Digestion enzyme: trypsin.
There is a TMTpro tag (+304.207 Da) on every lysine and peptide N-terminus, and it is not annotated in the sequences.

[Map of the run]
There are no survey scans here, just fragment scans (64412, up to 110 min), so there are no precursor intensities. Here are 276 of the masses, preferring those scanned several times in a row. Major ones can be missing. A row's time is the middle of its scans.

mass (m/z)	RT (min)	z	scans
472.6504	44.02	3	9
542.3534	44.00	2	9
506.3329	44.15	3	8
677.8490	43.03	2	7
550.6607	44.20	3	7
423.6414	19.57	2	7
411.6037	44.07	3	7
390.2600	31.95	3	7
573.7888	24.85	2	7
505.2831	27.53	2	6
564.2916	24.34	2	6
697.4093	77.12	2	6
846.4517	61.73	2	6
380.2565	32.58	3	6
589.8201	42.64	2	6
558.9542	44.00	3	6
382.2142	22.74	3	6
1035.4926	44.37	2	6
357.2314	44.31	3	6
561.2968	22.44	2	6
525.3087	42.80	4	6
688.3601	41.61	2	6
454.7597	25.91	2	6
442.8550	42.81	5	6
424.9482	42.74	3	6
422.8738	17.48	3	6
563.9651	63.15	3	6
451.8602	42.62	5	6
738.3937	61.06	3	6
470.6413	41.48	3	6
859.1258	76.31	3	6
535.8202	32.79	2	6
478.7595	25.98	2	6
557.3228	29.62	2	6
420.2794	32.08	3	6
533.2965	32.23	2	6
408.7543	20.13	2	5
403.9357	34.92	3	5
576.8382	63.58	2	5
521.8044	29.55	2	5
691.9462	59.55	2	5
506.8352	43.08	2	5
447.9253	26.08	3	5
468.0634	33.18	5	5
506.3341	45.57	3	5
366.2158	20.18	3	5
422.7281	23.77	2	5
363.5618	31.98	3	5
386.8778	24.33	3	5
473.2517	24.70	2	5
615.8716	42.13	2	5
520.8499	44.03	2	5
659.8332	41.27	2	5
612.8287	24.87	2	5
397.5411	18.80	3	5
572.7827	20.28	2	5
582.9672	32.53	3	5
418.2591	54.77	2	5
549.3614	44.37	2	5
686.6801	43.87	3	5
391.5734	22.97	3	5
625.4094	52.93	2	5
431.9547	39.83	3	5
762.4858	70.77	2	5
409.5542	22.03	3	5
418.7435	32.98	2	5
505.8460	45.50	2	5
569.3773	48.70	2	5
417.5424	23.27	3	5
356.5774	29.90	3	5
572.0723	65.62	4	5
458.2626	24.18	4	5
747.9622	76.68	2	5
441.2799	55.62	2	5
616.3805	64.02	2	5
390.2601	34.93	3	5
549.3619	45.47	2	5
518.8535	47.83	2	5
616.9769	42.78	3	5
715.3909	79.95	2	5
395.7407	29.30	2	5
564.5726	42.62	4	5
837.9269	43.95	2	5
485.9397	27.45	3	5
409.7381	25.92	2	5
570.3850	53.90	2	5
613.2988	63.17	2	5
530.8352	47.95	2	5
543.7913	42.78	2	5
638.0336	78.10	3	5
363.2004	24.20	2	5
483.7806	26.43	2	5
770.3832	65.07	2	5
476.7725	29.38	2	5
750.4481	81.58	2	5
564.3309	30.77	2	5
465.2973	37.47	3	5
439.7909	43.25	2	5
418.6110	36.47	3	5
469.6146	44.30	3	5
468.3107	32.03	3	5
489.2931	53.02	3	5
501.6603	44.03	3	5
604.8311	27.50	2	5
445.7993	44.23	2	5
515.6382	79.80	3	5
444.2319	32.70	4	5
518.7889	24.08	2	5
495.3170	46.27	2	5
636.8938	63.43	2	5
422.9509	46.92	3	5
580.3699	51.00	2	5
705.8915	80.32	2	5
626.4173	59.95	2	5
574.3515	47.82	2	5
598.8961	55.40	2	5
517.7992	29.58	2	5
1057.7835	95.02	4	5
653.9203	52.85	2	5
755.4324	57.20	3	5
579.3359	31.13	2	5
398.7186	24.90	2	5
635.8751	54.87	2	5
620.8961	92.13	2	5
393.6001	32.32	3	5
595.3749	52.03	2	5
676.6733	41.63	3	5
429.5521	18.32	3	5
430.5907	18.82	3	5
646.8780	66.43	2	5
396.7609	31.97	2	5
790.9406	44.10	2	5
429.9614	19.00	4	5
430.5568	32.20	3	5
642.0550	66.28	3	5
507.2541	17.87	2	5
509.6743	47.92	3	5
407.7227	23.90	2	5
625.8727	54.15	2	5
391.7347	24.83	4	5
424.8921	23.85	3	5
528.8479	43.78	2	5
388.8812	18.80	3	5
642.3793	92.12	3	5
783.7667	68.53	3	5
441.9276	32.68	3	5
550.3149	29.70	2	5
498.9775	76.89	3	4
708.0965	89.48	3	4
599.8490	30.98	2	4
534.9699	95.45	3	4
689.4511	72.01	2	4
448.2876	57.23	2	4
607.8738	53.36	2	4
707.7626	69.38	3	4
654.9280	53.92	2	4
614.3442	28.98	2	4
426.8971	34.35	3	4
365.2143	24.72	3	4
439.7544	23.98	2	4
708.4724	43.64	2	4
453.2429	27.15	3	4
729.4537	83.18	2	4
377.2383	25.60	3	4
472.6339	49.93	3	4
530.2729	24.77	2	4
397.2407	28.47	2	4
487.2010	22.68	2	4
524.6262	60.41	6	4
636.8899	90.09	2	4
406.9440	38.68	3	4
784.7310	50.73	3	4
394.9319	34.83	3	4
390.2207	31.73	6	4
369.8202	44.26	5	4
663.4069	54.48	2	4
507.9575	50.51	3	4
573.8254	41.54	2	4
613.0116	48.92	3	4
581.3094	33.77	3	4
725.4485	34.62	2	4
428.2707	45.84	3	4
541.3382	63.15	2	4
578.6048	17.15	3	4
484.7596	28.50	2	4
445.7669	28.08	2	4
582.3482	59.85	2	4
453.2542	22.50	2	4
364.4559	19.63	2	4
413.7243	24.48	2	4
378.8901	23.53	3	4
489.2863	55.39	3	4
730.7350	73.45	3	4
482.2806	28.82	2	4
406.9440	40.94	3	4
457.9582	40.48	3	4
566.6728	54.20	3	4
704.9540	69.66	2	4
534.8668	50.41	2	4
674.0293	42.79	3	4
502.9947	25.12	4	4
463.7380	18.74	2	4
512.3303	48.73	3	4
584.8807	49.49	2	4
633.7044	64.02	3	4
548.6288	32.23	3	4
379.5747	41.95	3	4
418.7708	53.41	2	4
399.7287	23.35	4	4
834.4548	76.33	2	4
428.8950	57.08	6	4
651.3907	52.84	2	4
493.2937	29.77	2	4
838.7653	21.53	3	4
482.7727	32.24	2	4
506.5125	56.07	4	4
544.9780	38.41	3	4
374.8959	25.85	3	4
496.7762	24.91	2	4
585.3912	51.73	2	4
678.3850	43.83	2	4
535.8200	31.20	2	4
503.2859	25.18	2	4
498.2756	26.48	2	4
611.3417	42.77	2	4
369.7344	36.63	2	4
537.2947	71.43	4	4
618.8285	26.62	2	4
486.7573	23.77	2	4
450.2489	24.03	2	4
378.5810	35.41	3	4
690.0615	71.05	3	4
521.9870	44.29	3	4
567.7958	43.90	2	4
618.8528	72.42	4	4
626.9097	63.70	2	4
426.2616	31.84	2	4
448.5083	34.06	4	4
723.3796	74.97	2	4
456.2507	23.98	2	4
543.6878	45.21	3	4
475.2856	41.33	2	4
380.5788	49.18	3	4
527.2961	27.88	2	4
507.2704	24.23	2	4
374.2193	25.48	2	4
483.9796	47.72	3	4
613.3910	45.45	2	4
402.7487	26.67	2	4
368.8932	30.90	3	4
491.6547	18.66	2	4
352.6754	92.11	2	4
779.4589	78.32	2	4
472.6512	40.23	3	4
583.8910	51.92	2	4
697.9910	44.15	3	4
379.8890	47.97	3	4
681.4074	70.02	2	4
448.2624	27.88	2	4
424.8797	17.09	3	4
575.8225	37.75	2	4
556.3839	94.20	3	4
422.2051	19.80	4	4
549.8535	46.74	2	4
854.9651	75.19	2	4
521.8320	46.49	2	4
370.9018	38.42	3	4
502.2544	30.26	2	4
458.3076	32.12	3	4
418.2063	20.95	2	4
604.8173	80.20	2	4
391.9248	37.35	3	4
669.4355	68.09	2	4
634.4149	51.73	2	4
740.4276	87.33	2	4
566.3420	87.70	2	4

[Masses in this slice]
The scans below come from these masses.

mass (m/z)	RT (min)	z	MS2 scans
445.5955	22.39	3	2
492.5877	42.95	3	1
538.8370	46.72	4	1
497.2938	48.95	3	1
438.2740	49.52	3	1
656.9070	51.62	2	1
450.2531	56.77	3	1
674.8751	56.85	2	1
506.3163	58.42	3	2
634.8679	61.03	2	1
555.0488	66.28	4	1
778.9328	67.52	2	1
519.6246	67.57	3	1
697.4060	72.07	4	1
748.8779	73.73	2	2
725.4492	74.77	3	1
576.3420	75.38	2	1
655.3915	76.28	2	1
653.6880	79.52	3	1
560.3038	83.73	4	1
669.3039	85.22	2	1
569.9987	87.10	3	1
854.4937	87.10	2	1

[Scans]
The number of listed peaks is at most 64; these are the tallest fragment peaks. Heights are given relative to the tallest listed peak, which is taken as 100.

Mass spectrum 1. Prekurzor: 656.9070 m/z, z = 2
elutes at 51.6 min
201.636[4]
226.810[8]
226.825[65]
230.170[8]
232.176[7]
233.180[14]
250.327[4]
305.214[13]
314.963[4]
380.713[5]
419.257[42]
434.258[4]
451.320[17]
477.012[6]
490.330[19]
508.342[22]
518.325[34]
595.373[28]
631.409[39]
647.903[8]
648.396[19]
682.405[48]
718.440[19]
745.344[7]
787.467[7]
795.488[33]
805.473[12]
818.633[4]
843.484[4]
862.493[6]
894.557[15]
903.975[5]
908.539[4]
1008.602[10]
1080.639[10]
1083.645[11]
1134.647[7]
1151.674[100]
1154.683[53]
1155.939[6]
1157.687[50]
Interpretation: NVLSSGK
Reliability: secure
Fragment matches: y1 at 451.32, y2 at 508.34, y3 at 595.37, y4 at 682.41, y5 at 795.49, y6 at 894.56, b1 at 419.26, b2 at 518.33, b3 at 631.41, b4 at 718.44, b5 at 805.47, b6 at 862.49, b5-H2O at 787.47, a2 at 490.33, precursor-H2O²⁺ at 647.90, precursor-NH3²⁺ at 648.40, tag ion at 305.21

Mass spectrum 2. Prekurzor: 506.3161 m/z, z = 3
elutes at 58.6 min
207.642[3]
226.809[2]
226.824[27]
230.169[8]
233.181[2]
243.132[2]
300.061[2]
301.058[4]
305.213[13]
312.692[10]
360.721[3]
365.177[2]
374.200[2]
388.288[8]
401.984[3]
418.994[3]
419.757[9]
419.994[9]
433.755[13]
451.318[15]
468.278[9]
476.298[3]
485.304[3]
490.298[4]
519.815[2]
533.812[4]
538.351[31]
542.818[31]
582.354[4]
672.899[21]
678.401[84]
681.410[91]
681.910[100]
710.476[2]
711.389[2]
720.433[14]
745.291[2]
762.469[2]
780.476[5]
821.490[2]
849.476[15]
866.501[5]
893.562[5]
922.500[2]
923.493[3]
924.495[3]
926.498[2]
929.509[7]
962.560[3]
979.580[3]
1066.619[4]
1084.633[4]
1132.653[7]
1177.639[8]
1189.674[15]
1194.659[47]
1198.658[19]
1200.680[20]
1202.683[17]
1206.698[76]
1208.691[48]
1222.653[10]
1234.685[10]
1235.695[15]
Interpretation: YRLELSK
Reliability: secure
Fragment matches: y1 at 451.32, y2 at 538.35, y4 at 780.48, y5 at 893.56, b1 at 468.28, b2²⁺ at 312.69, b4 at 866.50, b4²⁺ at 433.76, b5 at 979.58, b5²⁺ at 490.30, b6 at 1066.62, b6²⁺ at 533.81, y4-H2O at 762.47, b3-NH3 at 720.43, b3-NH3²⁺ at 360.72, b4-NH3 at 849.48, b5-NH3 at 962.56, tag ion at 305.21

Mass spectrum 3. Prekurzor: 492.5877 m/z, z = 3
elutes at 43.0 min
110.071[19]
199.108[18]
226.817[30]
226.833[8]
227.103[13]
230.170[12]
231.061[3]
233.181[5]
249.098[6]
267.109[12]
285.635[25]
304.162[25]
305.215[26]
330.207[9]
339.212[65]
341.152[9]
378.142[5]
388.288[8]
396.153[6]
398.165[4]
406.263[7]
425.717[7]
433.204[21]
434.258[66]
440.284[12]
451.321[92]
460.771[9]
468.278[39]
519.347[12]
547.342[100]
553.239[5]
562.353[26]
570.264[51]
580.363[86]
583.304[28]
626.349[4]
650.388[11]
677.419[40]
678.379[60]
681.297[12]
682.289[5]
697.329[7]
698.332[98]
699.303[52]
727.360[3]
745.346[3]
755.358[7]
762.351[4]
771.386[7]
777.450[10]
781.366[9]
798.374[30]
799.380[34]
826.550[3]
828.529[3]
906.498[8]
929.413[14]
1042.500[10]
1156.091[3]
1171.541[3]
Interpretation: ELMVQ[Deamidated]HEER
Reliability: secure
Fragment matches: y2 at 304.16, y3 at 433.20, y4 at 570.26, y4²⁺ at 285.64, y5 at 699.30, y6 at 798.37, y7 at 929.41, y8 at 1042.50, b1 at 434.26, b2 at 547.34, b3 at 678.38, b4 at 777.45, b5 at 906.50, y4-NH3 at 553.24, y5-H2O at 681.30, y5-H2O²⁺ at 341.15, a1 at 406.26, a2 at 519.35, a3 at 650.39, Q[Deamidated]H internal at 267.11, Q[Deamidated]HE-H2O internal at 378.14, Q[Deamidated]HE internal at 396.15, imm(H) at 110.07, tag ion at 305.22

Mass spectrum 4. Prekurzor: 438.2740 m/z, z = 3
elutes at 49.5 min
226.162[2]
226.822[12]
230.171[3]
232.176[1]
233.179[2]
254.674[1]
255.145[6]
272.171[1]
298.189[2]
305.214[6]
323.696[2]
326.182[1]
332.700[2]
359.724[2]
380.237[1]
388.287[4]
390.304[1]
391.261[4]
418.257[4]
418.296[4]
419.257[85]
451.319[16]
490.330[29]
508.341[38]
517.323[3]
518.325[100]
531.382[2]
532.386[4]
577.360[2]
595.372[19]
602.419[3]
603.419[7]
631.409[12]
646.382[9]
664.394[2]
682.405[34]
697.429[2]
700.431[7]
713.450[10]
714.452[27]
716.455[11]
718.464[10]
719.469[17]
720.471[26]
The same neutral mass as scan 1, in a different charge state, but 2 min earlier. Recurring here: scan 1's b1, b2, b3, y1, y2, y3 and y4.
Interpretation: NVLSSGK
Reliability: secure
Fragment matches: y1 at 451.32, y1²⁺ at 226.16, y2 at 508.34, y2²⁺ at 254.67, y3 at 595.37, y3²⁺ at 298.19, y4 at 682.41, b1 at 419.26, b2 at 518.33, b3 at 631.41, y3-H2O at 577.36, y4-H2O at 664.39, y4-H2O²⁺ at 332.70, b4-H2O at 700.43, a1 at 391.26, a2 at 490.33, a3 at 603.42, tag ion at 305.21

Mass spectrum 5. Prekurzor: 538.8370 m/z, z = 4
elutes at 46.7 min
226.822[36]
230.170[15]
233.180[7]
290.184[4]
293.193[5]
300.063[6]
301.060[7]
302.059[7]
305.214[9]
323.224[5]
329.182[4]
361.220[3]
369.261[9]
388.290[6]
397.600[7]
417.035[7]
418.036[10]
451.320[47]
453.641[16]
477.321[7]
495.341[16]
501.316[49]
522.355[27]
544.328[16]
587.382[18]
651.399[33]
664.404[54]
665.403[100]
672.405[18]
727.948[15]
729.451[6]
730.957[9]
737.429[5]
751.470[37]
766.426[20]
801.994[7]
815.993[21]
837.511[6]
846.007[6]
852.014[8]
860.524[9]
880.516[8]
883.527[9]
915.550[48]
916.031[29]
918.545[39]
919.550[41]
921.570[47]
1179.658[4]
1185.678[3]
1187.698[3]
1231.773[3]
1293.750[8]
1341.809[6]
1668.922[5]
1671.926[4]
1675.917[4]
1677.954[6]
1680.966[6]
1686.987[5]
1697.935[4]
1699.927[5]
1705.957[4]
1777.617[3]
Interpretation: KLRPSPVDEAK
Reliability: secure
Fragment matches: y1 at 451.32, y2 at 522.36, y3 at 651.40, y4 at 766.43, b1²⁺ at 369.26, b5³⁺ at 397.60, b8²⁺ at 751.47, b8³⁺ at 501.32, b9²⁺ at 815.99, b9³⁺ at 544.33, b3-NH3²⁺ at 495.34, b5-NH3²⁺ at 587.38, tag ion at 305.21

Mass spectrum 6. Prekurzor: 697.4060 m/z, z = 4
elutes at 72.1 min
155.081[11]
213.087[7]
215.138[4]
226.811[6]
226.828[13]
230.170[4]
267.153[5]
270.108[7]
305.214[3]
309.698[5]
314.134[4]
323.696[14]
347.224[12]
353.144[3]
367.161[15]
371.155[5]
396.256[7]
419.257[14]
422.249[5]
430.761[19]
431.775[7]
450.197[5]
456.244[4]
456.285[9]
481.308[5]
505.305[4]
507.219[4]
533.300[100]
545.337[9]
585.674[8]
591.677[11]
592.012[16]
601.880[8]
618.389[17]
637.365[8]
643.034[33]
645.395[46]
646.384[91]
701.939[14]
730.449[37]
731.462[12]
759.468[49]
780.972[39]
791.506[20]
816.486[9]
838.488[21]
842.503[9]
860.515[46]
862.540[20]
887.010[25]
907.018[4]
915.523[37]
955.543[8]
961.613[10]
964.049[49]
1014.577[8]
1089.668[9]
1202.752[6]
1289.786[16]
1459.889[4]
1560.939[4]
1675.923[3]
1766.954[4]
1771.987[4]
Interpretation: NNLLTPGPDTGISLQVAPSKR
Reliability: secure
Fragment matches: y4 at 791.51, y4²⁺ at 396.26, y5 at 862.54, y5²⁺ at 431.78, y6 at 961.61, y6²⁺ at 481.31, y7 at 1089.67, y7²⁺ at 545.34, y8 at 1202.75, y8²⁺ at 601.88, y9 at 1289.79, y9²⁺ at 645.40, y10²⁺ at 701.94, y11 at 1459.89, y11²⁺ at 730.45, y12 at 1560.94, y12²⁺ at 780.97, y13²⁺ at 838.49, y14²⁺ at 887.01, y14³⁺ at 591.68, y15²⁺ at 915.52, y16²⁺ at 964.05, y16³⁺ at 643.03, b1 at 419.26, b2 at 533.30, b3 at 646.38, b4 at 759.47, b5 at 860.52, y15-NH3²⁺ at 907.02, y16-NH3²⁺ at 955.54, b5-H2O at 842.50, a2 at 505.31, a3 at 618.39, PG internal at 155.08, PD internal at 213.09, LT internal at 215.14, GPD internal at 270.11, PDT internal at 314.13, PGPD internal at 367.16, GPDT internal at 371.16, tag ion at 305.21, y14³⁺+i at 592.01

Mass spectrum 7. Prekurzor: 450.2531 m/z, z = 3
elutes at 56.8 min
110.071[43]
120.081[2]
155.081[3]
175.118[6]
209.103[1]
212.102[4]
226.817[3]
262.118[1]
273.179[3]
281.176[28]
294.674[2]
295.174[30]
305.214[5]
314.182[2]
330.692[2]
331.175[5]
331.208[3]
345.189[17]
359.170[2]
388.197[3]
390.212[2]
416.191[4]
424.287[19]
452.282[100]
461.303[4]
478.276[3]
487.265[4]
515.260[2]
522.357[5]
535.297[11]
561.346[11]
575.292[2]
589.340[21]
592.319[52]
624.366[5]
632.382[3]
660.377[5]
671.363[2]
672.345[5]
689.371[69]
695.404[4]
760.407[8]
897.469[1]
Interpretation: FHAPGGFGVR
Reliability: secure
Fragment matches: y1 at 175.12, y3 at 331.21, y4 at 478.28, y5 at 535.30, y6 at 592.32, y7 at 689.37, y7²⁺ at 345.19, y8 at 760.41, y9 at 897.47, b1 at 452.28, b2 at 589.34, b2²⁺ at 295.17, b3 at 660.38, b3²⁺ at 330.69, y3-NH3 at 314.18, y6-NH3 at 575.29, y7-NH3 at 672.35, a1 at 424.29, a2 at 561.35, a3 at 632.38, PG internal at 155.08, HA internal at 209.10, PGG internal at 212.10, GGF internal at 262.12, PGGF internal at 359.17, PGGFG internal at 416.19, PGGFGV internal at 515.26, imm(H) at 110.07, imm(F) at 120.08, tag ion at 305.21

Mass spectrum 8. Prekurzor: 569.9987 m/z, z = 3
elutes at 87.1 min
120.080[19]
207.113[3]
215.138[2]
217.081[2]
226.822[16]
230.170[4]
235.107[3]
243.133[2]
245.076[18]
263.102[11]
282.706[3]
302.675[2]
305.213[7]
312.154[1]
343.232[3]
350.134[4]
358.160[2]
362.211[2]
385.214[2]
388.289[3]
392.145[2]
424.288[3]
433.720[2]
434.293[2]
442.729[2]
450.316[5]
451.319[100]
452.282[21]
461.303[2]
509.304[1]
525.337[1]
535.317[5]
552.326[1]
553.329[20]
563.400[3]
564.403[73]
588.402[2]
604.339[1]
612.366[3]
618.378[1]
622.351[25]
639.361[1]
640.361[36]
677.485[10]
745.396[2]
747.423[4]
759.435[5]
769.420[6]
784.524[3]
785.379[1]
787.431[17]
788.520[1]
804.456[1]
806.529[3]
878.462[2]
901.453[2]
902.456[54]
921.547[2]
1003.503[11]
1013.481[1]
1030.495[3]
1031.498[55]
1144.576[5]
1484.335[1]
Interpretation: FTSFDELLK
Reliability: secure
Fragment matches: y1 at 451.32, y2 at 564.40, y2²⁺ at 282.71, y3 at 677.49, y4 at 806.53, y5 at 921.55, b1 at 452.28, b2 at 553.33, b3 at 640.36, b4 at 787.43, b5 at 902.46, b6 at 1031.50, b7 at 1144.58, y1-NH3 at 434.29, y4-H2O at 788.52, b2-H2O at 535.32, b3-H2O at 622.35, b4-H2O at 769.42, b6-H2O at 1013.48, a1 at 424.29, a2 at 525.34, a3 at 612.37, a4 at 759.44, a6 at 1003.50, SF-CO internal at 207.11, EL-CO internal at 215.14, DE-CO internal at 217.08, SF internal at 235.11, EL internal at 243.13, DE internal at 245.08, FD internal at 263.10, SFD internal at 350.13, DEL internal at 358.16, FDE internal at 392.15, imm(F) at 120.08, tag ion at 305.21

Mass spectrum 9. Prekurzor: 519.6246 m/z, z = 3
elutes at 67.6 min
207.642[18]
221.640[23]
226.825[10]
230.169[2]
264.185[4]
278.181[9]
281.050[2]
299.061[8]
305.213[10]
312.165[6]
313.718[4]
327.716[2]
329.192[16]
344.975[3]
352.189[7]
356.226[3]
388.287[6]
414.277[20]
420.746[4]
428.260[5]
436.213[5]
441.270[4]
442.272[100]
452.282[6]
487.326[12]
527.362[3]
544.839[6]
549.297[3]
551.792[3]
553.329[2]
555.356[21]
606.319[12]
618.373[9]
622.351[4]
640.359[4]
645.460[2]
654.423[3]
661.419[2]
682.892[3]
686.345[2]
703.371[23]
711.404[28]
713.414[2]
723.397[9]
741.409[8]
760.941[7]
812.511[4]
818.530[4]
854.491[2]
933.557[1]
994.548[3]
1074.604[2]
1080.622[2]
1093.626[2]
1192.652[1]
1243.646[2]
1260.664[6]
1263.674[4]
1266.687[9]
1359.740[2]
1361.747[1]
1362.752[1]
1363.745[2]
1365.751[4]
Interpretation: FTSTLPGISSSR
Reliability: secure
Fragment matches: y4 at 436.21, y5 at 549.30, y6 at 606.32, y7 at 703.37, y7²⁺ at 352.19, b1 at 452.28, b2 at 553.33, b3 at 640.36, b4 at 741.41, b5 at 854.49, y7-NH3 at 686.35, b3-H2O at 622.35, b4-H2O at 723.40, a4 at 713.41, tag ion at 305.21

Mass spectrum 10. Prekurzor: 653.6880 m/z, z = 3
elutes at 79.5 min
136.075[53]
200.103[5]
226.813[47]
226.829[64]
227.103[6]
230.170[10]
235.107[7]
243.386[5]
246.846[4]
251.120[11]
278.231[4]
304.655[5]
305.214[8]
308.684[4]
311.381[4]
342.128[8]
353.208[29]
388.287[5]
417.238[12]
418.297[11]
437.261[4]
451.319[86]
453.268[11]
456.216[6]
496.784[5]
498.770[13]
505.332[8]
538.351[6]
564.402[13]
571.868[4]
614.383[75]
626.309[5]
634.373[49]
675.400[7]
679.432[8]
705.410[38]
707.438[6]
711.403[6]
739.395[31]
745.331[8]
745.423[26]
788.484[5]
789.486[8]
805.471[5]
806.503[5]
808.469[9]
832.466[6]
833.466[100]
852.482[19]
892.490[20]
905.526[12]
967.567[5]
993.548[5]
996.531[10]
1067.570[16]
Interpretation: LSEAQYAFMYK
Reliability: secure
Fragment matches: y1 at 451.32, y2 at 614.38, y3 at 745.42, y4 at 892.49, b1 at 418.30, b2 at 505.33, b3 at 634.37, b4 at 705.41, b5 at 833.47, b6 at 996.53, b7 at 1067.57, a5 at 805.47, AQ internal at 200.10, YA internal at 235.11, imm(Y) at 136.08, tag ion at 305.21
Probably co-isolated: M[Oxidation]SSLLISPEDLK [z=3] - y2 at 564.40, b3 at 626.31, y3 at 679.43, b4 at 739.40, y4 at 808.47, b5 at 852.48, y5 at 905.53

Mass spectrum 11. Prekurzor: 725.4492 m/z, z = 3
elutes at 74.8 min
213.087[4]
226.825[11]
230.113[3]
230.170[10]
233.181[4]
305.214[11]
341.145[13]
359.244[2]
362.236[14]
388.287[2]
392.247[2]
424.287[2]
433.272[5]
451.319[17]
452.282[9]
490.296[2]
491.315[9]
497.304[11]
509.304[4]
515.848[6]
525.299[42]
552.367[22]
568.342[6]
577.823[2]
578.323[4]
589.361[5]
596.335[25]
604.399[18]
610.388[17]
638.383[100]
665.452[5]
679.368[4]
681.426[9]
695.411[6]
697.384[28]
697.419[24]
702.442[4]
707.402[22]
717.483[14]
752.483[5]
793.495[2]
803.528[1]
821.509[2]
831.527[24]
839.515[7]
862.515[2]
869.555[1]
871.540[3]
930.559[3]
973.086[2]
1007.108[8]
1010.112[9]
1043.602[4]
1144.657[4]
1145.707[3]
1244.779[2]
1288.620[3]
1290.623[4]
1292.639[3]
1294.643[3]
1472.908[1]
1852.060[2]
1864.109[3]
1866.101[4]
Interpretation: QGVIEVVDFKK
Reliability: probable
Fragment matches: y1 at 451.32, y3²⁺ at 515.85, y4 at 1145.71, y5 at 1244.78, y7 at 1472.91, y8²⁺ at 793.50, y10²⁺ at 871.54, b1 at 433.27, b2 at 490.30, b3 at 589.36, b4 at 702.44, b6 at 930.56, b8 at 1144.66, b10²⁺ at 862.52, tag ion at 305.21
Probably co-isolated: SVILNPDQYSSLTK [z=3] - b2 at 491.32, y2 at 552.37, b3 at 604.40, y3 at 665.45, b4 at 717.48, y4 at 752.48, b5 at 831.53, y5 at 839.52, b7 at 1043.60

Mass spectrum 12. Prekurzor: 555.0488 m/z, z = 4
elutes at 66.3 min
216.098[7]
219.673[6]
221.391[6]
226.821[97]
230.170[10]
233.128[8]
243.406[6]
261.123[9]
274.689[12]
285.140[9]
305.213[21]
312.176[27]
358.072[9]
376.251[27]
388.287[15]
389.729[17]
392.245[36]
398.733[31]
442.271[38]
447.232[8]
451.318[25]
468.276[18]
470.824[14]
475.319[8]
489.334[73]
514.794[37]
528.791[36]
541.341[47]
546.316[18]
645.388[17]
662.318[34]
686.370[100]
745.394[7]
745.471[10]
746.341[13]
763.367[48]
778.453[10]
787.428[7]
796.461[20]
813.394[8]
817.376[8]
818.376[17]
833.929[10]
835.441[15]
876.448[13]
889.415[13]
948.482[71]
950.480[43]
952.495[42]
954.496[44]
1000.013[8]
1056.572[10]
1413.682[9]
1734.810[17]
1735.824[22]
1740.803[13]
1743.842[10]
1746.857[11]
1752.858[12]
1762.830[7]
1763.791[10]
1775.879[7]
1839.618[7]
Interpretation: HVPGTPYWVITNTNTGR
Reliability: secure
Fragment matches: y4 at 447.23, y6 at 662.32, y7 at 763.37, y8 at 876.45, y16 at 1775.88, b1 at 442.27, b2 at 541.34, b5 at 796.46, b5²⁺ at 398.73, b7 at 1056.57, b7²⁺ at 528.79, b12²⁺ at 835.44, y7-NH3 at 746.34, b5-H2O at 778.45, b5-H2O²⁺ at 389.73, tag ion at 305.21

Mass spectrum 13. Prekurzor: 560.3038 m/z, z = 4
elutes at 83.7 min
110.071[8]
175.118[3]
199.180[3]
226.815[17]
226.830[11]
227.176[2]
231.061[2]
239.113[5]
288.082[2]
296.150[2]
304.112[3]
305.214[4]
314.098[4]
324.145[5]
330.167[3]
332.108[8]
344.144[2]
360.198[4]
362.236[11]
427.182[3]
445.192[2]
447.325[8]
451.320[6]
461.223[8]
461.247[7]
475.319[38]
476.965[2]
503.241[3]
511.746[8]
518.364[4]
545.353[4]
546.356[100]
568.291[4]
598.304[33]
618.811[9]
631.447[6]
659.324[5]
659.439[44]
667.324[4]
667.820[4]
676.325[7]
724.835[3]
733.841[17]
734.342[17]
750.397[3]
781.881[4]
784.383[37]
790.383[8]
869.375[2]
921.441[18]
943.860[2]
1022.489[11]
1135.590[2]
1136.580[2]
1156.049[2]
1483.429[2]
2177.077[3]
Interpretation: GLALLDDTLTHWHTNAR
Reliability: secure
Fragment matches: y1 at 175.12, y3 at 360.20, y4 at 461.25, y5 at 598.30, y6 at 784.38, y7 at 921.44, y7²⁺ at 461.22, y8 at 1022.49, y8²⁺ at 511.75, y9²⁺ at 568.29, y10²⁺ at 618.81, y11²⁺ at 676.33, y12²⁺ at 733.84, y13²⁺ at 790.38, b1 at 362.24, b2 at 475.32, b3 at 546.36, b4 at 659.44, y11-H2O²⁺ at 667.32, y11-NH3²⁺ at 667.82, y12-H2O²⁺ at 724.84, a2 at 447.33, a3 at 518.36, a4 at 631.45, LL-CO internal at 199.18, LL internal at 227.18, DD internal at 231.06, TH internal at 239.11, HW-CO internal at 296.15, DDT-H2O internal at 314.10, HW internal at 324.15, DTL internal at 330.17, DDT internal at 332.11, LDD internal at 344.14, LDDT internal at 445.19, imm(H) at 110.07, tag ion at 305.21, y12²⁺+i at 734.34

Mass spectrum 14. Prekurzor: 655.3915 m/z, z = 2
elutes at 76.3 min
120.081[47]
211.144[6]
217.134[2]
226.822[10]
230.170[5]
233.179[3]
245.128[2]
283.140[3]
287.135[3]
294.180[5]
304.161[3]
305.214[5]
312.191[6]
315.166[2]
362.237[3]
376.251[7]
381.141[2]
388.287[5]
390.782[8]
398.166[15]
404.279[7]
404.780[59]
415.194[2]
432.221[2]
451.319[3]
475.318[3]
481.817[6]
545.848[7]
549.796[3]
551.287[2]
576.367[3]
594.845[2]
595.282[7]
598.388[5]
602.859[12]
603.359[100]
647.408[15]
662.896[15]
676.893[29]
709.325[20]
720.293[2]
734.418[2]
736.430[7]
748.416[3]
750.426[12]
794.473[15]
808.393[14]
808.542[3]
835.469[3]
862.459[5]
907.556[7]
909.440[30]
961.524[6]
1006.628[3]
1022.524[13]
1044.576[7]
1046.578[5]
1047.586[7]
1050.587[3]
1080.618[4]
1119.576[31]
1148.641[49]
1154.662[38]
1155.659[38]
Interpretation: GITAFIVER
Reliability: probable
Fragment matches: y2 at 304.16, y6 at 734.42, y7 at 835.47, b1 at 362.24, b2 at 475.32, b3 at 576.37, b4 at 647.41, b5 at 794.47, b6 at 907.56, b7 at 1006.63, y2-NH3 at 287.14, imm(F) at 120.08, tag ion at 305.21
Probably co-isolated: AKPGQDFFPLTVNYQER [z=4] - y3 at 432.22, y4 at 595.28, y5 at 709.33, y6 at 808.39, y7 at 909.44, y8 at 1022.52, y9 at 1119.58

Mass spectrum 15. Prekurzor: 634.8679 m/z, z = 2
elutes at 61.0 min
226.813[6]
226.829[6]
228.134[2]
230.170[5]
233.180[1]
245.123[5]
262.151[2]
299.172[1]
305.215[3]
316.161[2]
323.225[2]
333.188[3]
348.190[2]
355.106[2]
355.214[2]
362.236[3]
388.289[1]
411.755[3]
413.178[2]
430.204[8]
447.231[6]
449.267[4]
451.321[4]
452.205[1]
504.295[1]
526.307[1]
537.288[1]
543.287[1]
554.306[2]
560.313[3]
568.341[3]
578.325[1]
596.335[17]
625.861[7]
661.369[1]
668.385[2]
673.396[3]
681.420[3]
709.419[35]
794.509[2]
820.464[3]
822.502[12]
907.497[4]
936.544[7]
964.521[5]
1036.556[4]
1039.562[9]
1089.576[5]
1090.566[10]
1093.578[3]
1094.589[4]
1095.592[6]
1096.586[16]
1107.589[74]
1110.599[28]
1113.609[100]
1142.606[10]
Interpretation: GSFLINASR
Reliability: secure
Fragment matches: y2 at 262.15, y3 at 333.19, y4 at 447.23, y5 at 560.31, y6 at 673.40, y7 at 820.46, y8 at 907.50, b1 at 362.24, b2 at 449.27, b3 at 596.34, b4 at 709.42, b5 at 822.50, b6 at 936.54, y2-NH3 at 245.12, y3-NH3 at 316.16, y4-NH3 at 430.20, y5-NH3 at 543.29, b3-H2O at 578.33, a3 at 568.34, a4 at 681.42, a5 at 794.51, precursor-H2O²⁺ at 625.86, INA internal at 299.17, SFL internal at 348.19, tag ion at 305.22

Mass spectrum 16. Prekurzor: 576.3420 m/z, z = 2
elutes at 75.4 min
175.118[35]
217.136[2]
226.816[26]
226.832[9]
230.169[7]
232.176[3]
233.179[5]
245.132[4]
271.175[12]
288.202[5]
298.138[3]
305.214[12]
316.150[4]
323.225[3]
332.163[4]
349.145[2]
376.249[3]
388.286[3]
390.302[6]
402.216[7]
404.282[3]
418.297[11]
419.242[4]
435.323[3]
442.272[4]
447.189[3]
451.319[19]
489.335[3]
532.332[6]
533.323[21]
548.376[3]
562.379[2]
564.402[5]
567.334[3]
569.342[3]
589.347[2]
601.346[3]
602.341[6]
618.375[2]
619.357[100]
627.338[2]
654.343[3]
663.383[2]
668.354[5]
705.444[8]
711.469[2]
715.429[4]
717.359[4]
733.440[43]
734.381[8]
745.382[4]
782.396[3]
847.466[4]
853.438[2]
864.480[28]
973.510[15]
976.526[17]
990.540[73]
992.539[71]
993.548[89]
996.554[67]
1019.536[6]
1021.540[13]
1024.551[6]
Interpretation: LDSLMLR
Reliability: secure
Fragment matches: y1 at 175.12, y2 at 288.20, y3 at 419.24, y5 at 619.36, y6 at 734.38, b1 at 418.30, b2 at 533.32, b4 at 733.44, b5 at 864.48, y2-NH3 at 271.18, y3-NH3 at 402.22, y5-H2O at 601.35, y6-NH3 at 717.36, b3-H2O at 602.34, b4-H2O at 715.43, a1 at 390.30, a4 at 705.44, precursor-H2O²⁺ at 567.33, DSL-H2O internal at 298.14, DSL internal at 316.15, SLM internal at 332.16, DSLM internal at 447.19, tag ion at 305.21

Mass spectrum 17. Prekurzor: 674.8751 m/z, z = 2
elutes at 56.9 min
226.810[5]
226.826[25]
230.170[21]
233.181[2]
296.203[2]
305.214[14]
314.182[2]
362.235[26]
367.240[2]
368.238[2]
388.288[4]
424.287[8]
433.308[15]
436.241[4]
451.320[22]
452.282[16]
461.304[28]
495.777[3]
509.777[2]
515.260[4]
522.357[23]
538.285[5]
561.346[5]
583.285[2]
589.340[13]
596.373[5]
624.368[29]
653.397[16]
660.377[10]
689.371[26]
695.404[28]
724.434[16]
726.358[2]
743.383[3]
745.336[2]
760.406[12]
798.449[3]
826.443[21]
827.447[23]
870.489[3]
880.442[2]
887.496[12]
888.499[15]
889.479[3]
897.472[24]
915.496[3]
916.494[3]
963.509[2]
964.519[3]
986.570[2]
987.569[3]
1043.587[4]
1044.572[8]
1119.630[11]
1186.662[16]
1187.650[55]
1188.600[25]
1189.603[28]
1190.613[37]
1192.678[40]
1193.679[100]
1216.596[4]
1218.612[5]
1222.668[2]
Same neutral mass as scan 7, at another charge and at about the same time. The peaks in common include that scan's b1, b2, b3, y7, y8 and y9.
Interpretation: FHAPGGFGVR
Reliability: secure
Fragment matches: y7 at 689.37, y8 at 760.41, y9 at 897.47, b1 at 452.28, b2 at 589.34, b3 at 660.38, b6²⁺ at 436.24, b7²⁺ at 509.78, b8²⁺ at 538.29, y3-NH3 at 314.18, y8-NH3 at 743.38, y9-NH3 at 880.44, a1 at 424.29, a2 at 561.35, tag ion at 305.21
Probably co-isolated: GVYAMAK [z=2] - y1 at 451.32, b2 at 461.30, y2 at 522.36, b3 at 624.37, y3 at 653.40, b4 at 695.40, y4 at 724.43, b5 at 826.44, y5 at 887.50, y6 at 986.57

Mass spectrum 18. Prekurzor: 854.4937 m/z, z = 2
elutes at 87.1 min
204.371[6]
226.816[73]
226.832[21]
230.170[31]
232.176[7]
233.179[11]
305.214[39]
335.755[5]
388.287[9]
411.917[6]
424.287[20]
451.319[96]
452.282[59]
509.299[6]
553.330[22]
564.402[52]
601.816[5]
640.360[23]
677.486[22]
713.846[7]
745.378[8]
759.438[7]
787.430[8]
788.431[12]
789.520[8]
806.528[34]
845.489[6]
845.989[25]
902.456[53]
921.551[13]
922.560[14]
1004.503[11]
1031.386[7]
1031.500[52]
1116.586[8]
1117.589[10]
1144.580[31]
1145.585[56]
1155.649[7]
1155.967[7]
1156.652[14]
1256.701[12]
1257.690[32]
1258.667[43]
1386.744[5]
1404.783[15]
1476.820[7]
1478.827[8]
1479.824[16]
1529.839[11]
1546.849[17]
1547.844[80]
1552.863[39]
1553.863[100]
Same neutral mass as scan 8, in a different charge state and at about the same time. The peaks in common include that scan's b5, b6, b7, y1, y2, y3, y4 and y5.
Interpretation: FTSFDELLK
Reliability: secure
Fragment matches: y1 at 451.32, y2 at 564.40, y3 at 677.49, y4 at 806.53, y5 at 921.55, y7 at 1155.65, y8 at 1256.70, b1 at 452.28, b2 at 553.33, b3 at 640.36, b4 at 787.43, b5 at 902.46, b6 at 1031.50, b7 at 1144.58, a1 at 424.29, a4 at 759.44, a7 at 1116.59, precursor-H2O²⁺ at 845.49, tag ion at 305.21, y5+i at 922.56, a7+i at 1117.59

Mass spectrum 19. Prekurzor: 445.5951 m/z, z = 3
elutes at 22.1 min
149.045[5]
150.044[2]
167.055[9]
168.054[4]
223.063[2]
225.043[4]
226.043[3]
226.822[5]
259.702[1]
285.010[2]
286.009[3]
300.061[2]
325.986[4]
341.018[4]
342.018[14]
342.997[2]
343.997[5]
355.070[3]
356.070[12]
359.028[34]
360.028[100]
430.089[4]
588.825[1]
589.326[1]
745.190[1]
Interpretation: no reliable match

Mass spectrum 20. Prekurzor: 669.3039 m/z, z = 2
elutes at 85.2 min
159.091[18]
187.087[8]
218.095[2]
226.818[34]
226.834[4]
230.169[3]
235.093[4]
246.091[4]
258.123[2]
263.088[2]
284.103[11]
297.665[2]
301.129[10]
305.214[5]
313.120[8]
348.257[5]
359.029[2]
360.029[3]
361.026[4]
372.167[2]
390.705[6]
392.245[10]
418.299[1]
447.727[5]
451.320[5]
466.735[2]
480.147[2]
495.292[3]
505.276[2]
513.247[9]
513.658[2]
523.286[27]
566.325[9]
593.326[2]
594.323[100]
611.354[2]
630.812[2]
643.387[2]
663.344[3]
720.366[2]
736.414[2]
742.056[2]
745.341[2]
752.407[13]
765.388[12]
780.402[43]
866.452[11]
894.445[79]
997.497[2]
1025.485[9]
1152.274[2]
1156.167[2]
Interpretation: SMAWNMMY
Reliability: secure
Fragment matches: y2 at 313.12, b1 at 392.25, b2 at 523.29, b3 at 594.32, b4 at 780.40, b5 at 894.45, b6 at 1025.49, b2-H2O at 505.28, a2 at 495.29, a3 at 566.33, a4 at 752.41, a5 at 866.45, a6 at 997.50, NM-CO internal at 218.10, MM-CO internal at 235.09, NM internal at 246.09, AW internal at 258.12, MM internal at 263.09, WN internal at 301.13, AWN internal at 372.17, imm(W) at 159.09, tag ion at 305.21

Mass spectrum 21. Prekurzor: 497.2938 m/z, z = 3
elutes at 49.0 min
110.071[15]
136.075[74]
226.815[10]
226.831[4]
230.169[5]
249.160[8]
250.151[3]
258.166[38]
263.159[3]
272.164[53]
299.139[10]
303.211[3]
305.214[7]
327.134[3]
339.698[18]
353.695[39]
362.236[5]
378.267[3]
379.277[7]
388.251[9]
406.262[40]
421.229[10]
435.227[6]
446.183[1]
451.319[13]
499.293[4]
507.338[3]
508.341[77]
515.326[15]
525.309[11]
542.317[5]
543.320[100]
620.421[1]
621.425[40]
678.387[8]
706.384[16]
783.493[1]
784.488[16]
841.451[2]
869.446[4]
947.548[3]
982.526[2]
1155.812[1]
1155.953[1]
Interpretation: THYYIGK
Reliability: secure
Fragment matches: y1 at 451.32, y2 at 508.34, y3 at 621.43, y4 at 784.49, y5 at 947.55, b1 at 406.26, b2 at 543.32, b2²⁺ at 272.16, b3 at 706.38, b3²⁺ at 353.70, b4 at 869.45, b4²⁺ at 435.23, b5 at 982.53, b2-H2O at 525.31, b2-H2O²⁺ at 263.16, a1 at 378.27, a2 at 515.33, a3 at 678.39, a4 at 841.45, YY-CO internal at 299.14, YY internal at 327.13, imm(H) at 110.07, imm(Y) at 136.08, tag ion at 305.21

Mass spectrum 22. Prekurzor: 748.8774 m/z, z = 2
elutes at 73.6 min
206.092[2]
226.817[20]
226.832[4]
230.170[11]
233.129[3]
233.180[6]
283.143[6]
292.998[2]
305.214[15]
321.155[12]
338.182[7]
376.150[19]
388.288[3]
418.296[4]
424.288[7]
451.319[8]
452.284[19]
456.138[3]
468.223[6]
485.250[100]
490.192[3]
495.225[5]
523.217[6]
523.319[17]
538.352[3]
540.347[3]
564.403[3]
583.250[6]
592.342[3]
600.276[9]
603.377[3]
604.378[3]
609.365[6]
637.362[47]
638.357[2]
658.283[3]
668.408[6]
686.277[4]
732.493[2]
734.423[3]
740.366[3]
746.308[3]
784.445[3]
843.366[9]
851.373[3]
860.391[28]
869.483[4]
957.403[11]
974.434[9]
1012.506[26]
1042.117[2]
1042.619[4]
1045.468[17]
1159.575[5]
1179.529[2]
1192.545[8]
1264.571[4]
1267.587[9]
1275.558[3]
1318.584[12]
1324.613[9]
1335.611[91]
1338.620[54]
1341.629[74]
Interpretation: FANPYDFYR
Reliability: secure
Fragment matches: y2 at 338.18, y3 at 485.25, y4 at 600.28, y6 at 860.39, y7 at 974.43, y8 at 1045.47, b1 at 452.28, b2 at 523.32, b3 at 637.36, b4 at 734.42, b6 at 1012.51, b7 at 1159.58, y2-NH3 at 321.16, y3-NH3 at 468.22, y4-NH3 at 583.25, y5-NH3 at 746.31, y6-NH3 at 843.37, y7-NH3 at 957.40, a1 at 424.29, a3 at 609.37, precursor-NH3²⁺ at 740.37, PYD internal at 376.15, NPYD internal at 490.19, PYDF internal at 523.22, PYDFY internal at 686.28, tag ion at 305.21

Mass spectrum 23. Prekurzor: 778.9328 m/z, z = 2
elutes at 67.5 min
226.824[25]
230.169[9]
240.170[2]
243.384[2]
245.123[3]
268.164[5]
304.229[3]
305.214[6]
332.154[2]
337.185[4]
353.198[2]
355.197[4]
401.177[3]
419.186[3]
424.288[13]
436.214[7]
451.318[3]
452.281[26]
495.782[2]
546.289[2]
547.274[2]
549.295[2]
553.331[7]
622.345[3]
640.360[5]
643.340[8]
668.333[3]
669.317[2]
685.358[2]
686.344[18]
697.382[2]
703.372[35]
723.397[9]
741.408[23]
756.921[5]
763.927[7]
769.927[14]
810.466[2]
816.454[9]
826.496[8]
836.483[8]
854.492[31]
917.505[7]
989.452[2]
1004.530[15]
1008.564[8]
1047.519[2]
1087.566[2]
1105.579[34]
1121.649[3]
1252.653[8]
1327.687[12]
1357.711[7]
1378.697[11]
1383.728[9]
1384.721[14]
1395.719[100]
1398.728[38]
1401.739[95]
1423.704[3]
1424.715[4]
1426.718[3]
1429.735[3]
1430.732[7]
The same neutral mass as scan 9, at another charge and at about the same time. The peaks in common include scan 9's b1, b2, b3, b4, b5, y4, y5 and y7.
Interpretation: FTSTLPGISSSR
Reliability: secure
Fragment matches: y4 at 436.21, y5 at 549.30, y7 at 703.37, y8 at 816.45, y9 at 917.51, y10 at 1004.53, y11 at 1105.58, b1 at 452.28, b2 at 553.33, b3 at 640.36, b4 at 741.41, b5 at 854.49, b7 at 1008.56, b8 at 1121.65, y2-NH3 at 245.12, y3-NH3 at 332.15, y4-NH3 at 419.19, y7-H2O at 685.36, y7-NH3 at 686.34, y11-H2O at 1087.57, b3-H2O at 622.35, b4-H2O at 723.40, b5-H2O at 836.48, a1 at 424.29, a5 at 826.50, precursor-H2O²⁺ at 769.93, LPG internal at 268.16, PGIS internal at 355.20, tag ion at 305.21

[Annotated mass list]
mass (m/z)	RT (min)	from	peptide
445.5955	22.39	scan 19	not assigned
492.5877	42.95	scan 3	ELMVQ[Deamidated]HEER
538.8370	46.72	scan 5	KLRPSPVDEAK
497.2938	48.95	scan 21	THYYIGK
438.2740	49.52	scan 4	NVLSSGK
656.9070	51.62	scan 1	NVLSSGK
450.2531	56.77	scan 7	FHAPGGFGVR
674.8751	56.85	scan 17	FHAPGGFGVR
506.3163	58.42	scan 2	YRLELSK
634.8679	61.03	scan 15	GSFLINASR
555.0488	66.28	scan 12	HVPGTPYWVITNTNTGR
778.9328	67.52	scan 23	FTSTLPGISSSR
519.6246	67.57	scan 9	FTSTLPGISSSR
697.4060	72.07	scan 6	NNLLTPGPDTGISLQVAPSKR
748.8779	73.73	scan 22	FANPYDFYR
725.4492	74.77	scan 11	QGVIEVVDFKK
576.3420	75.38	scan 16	LDSLMLR
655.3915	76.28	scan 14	GITAFIVER
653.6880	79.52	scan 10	LSEAQYAFMYK
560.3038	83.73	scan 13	GLALLDDTLTHWHTNAR
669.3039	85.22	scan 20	SMAWNMMY
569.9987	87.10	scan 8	FTSFDELLK
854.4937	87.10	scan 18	FTSFDELLK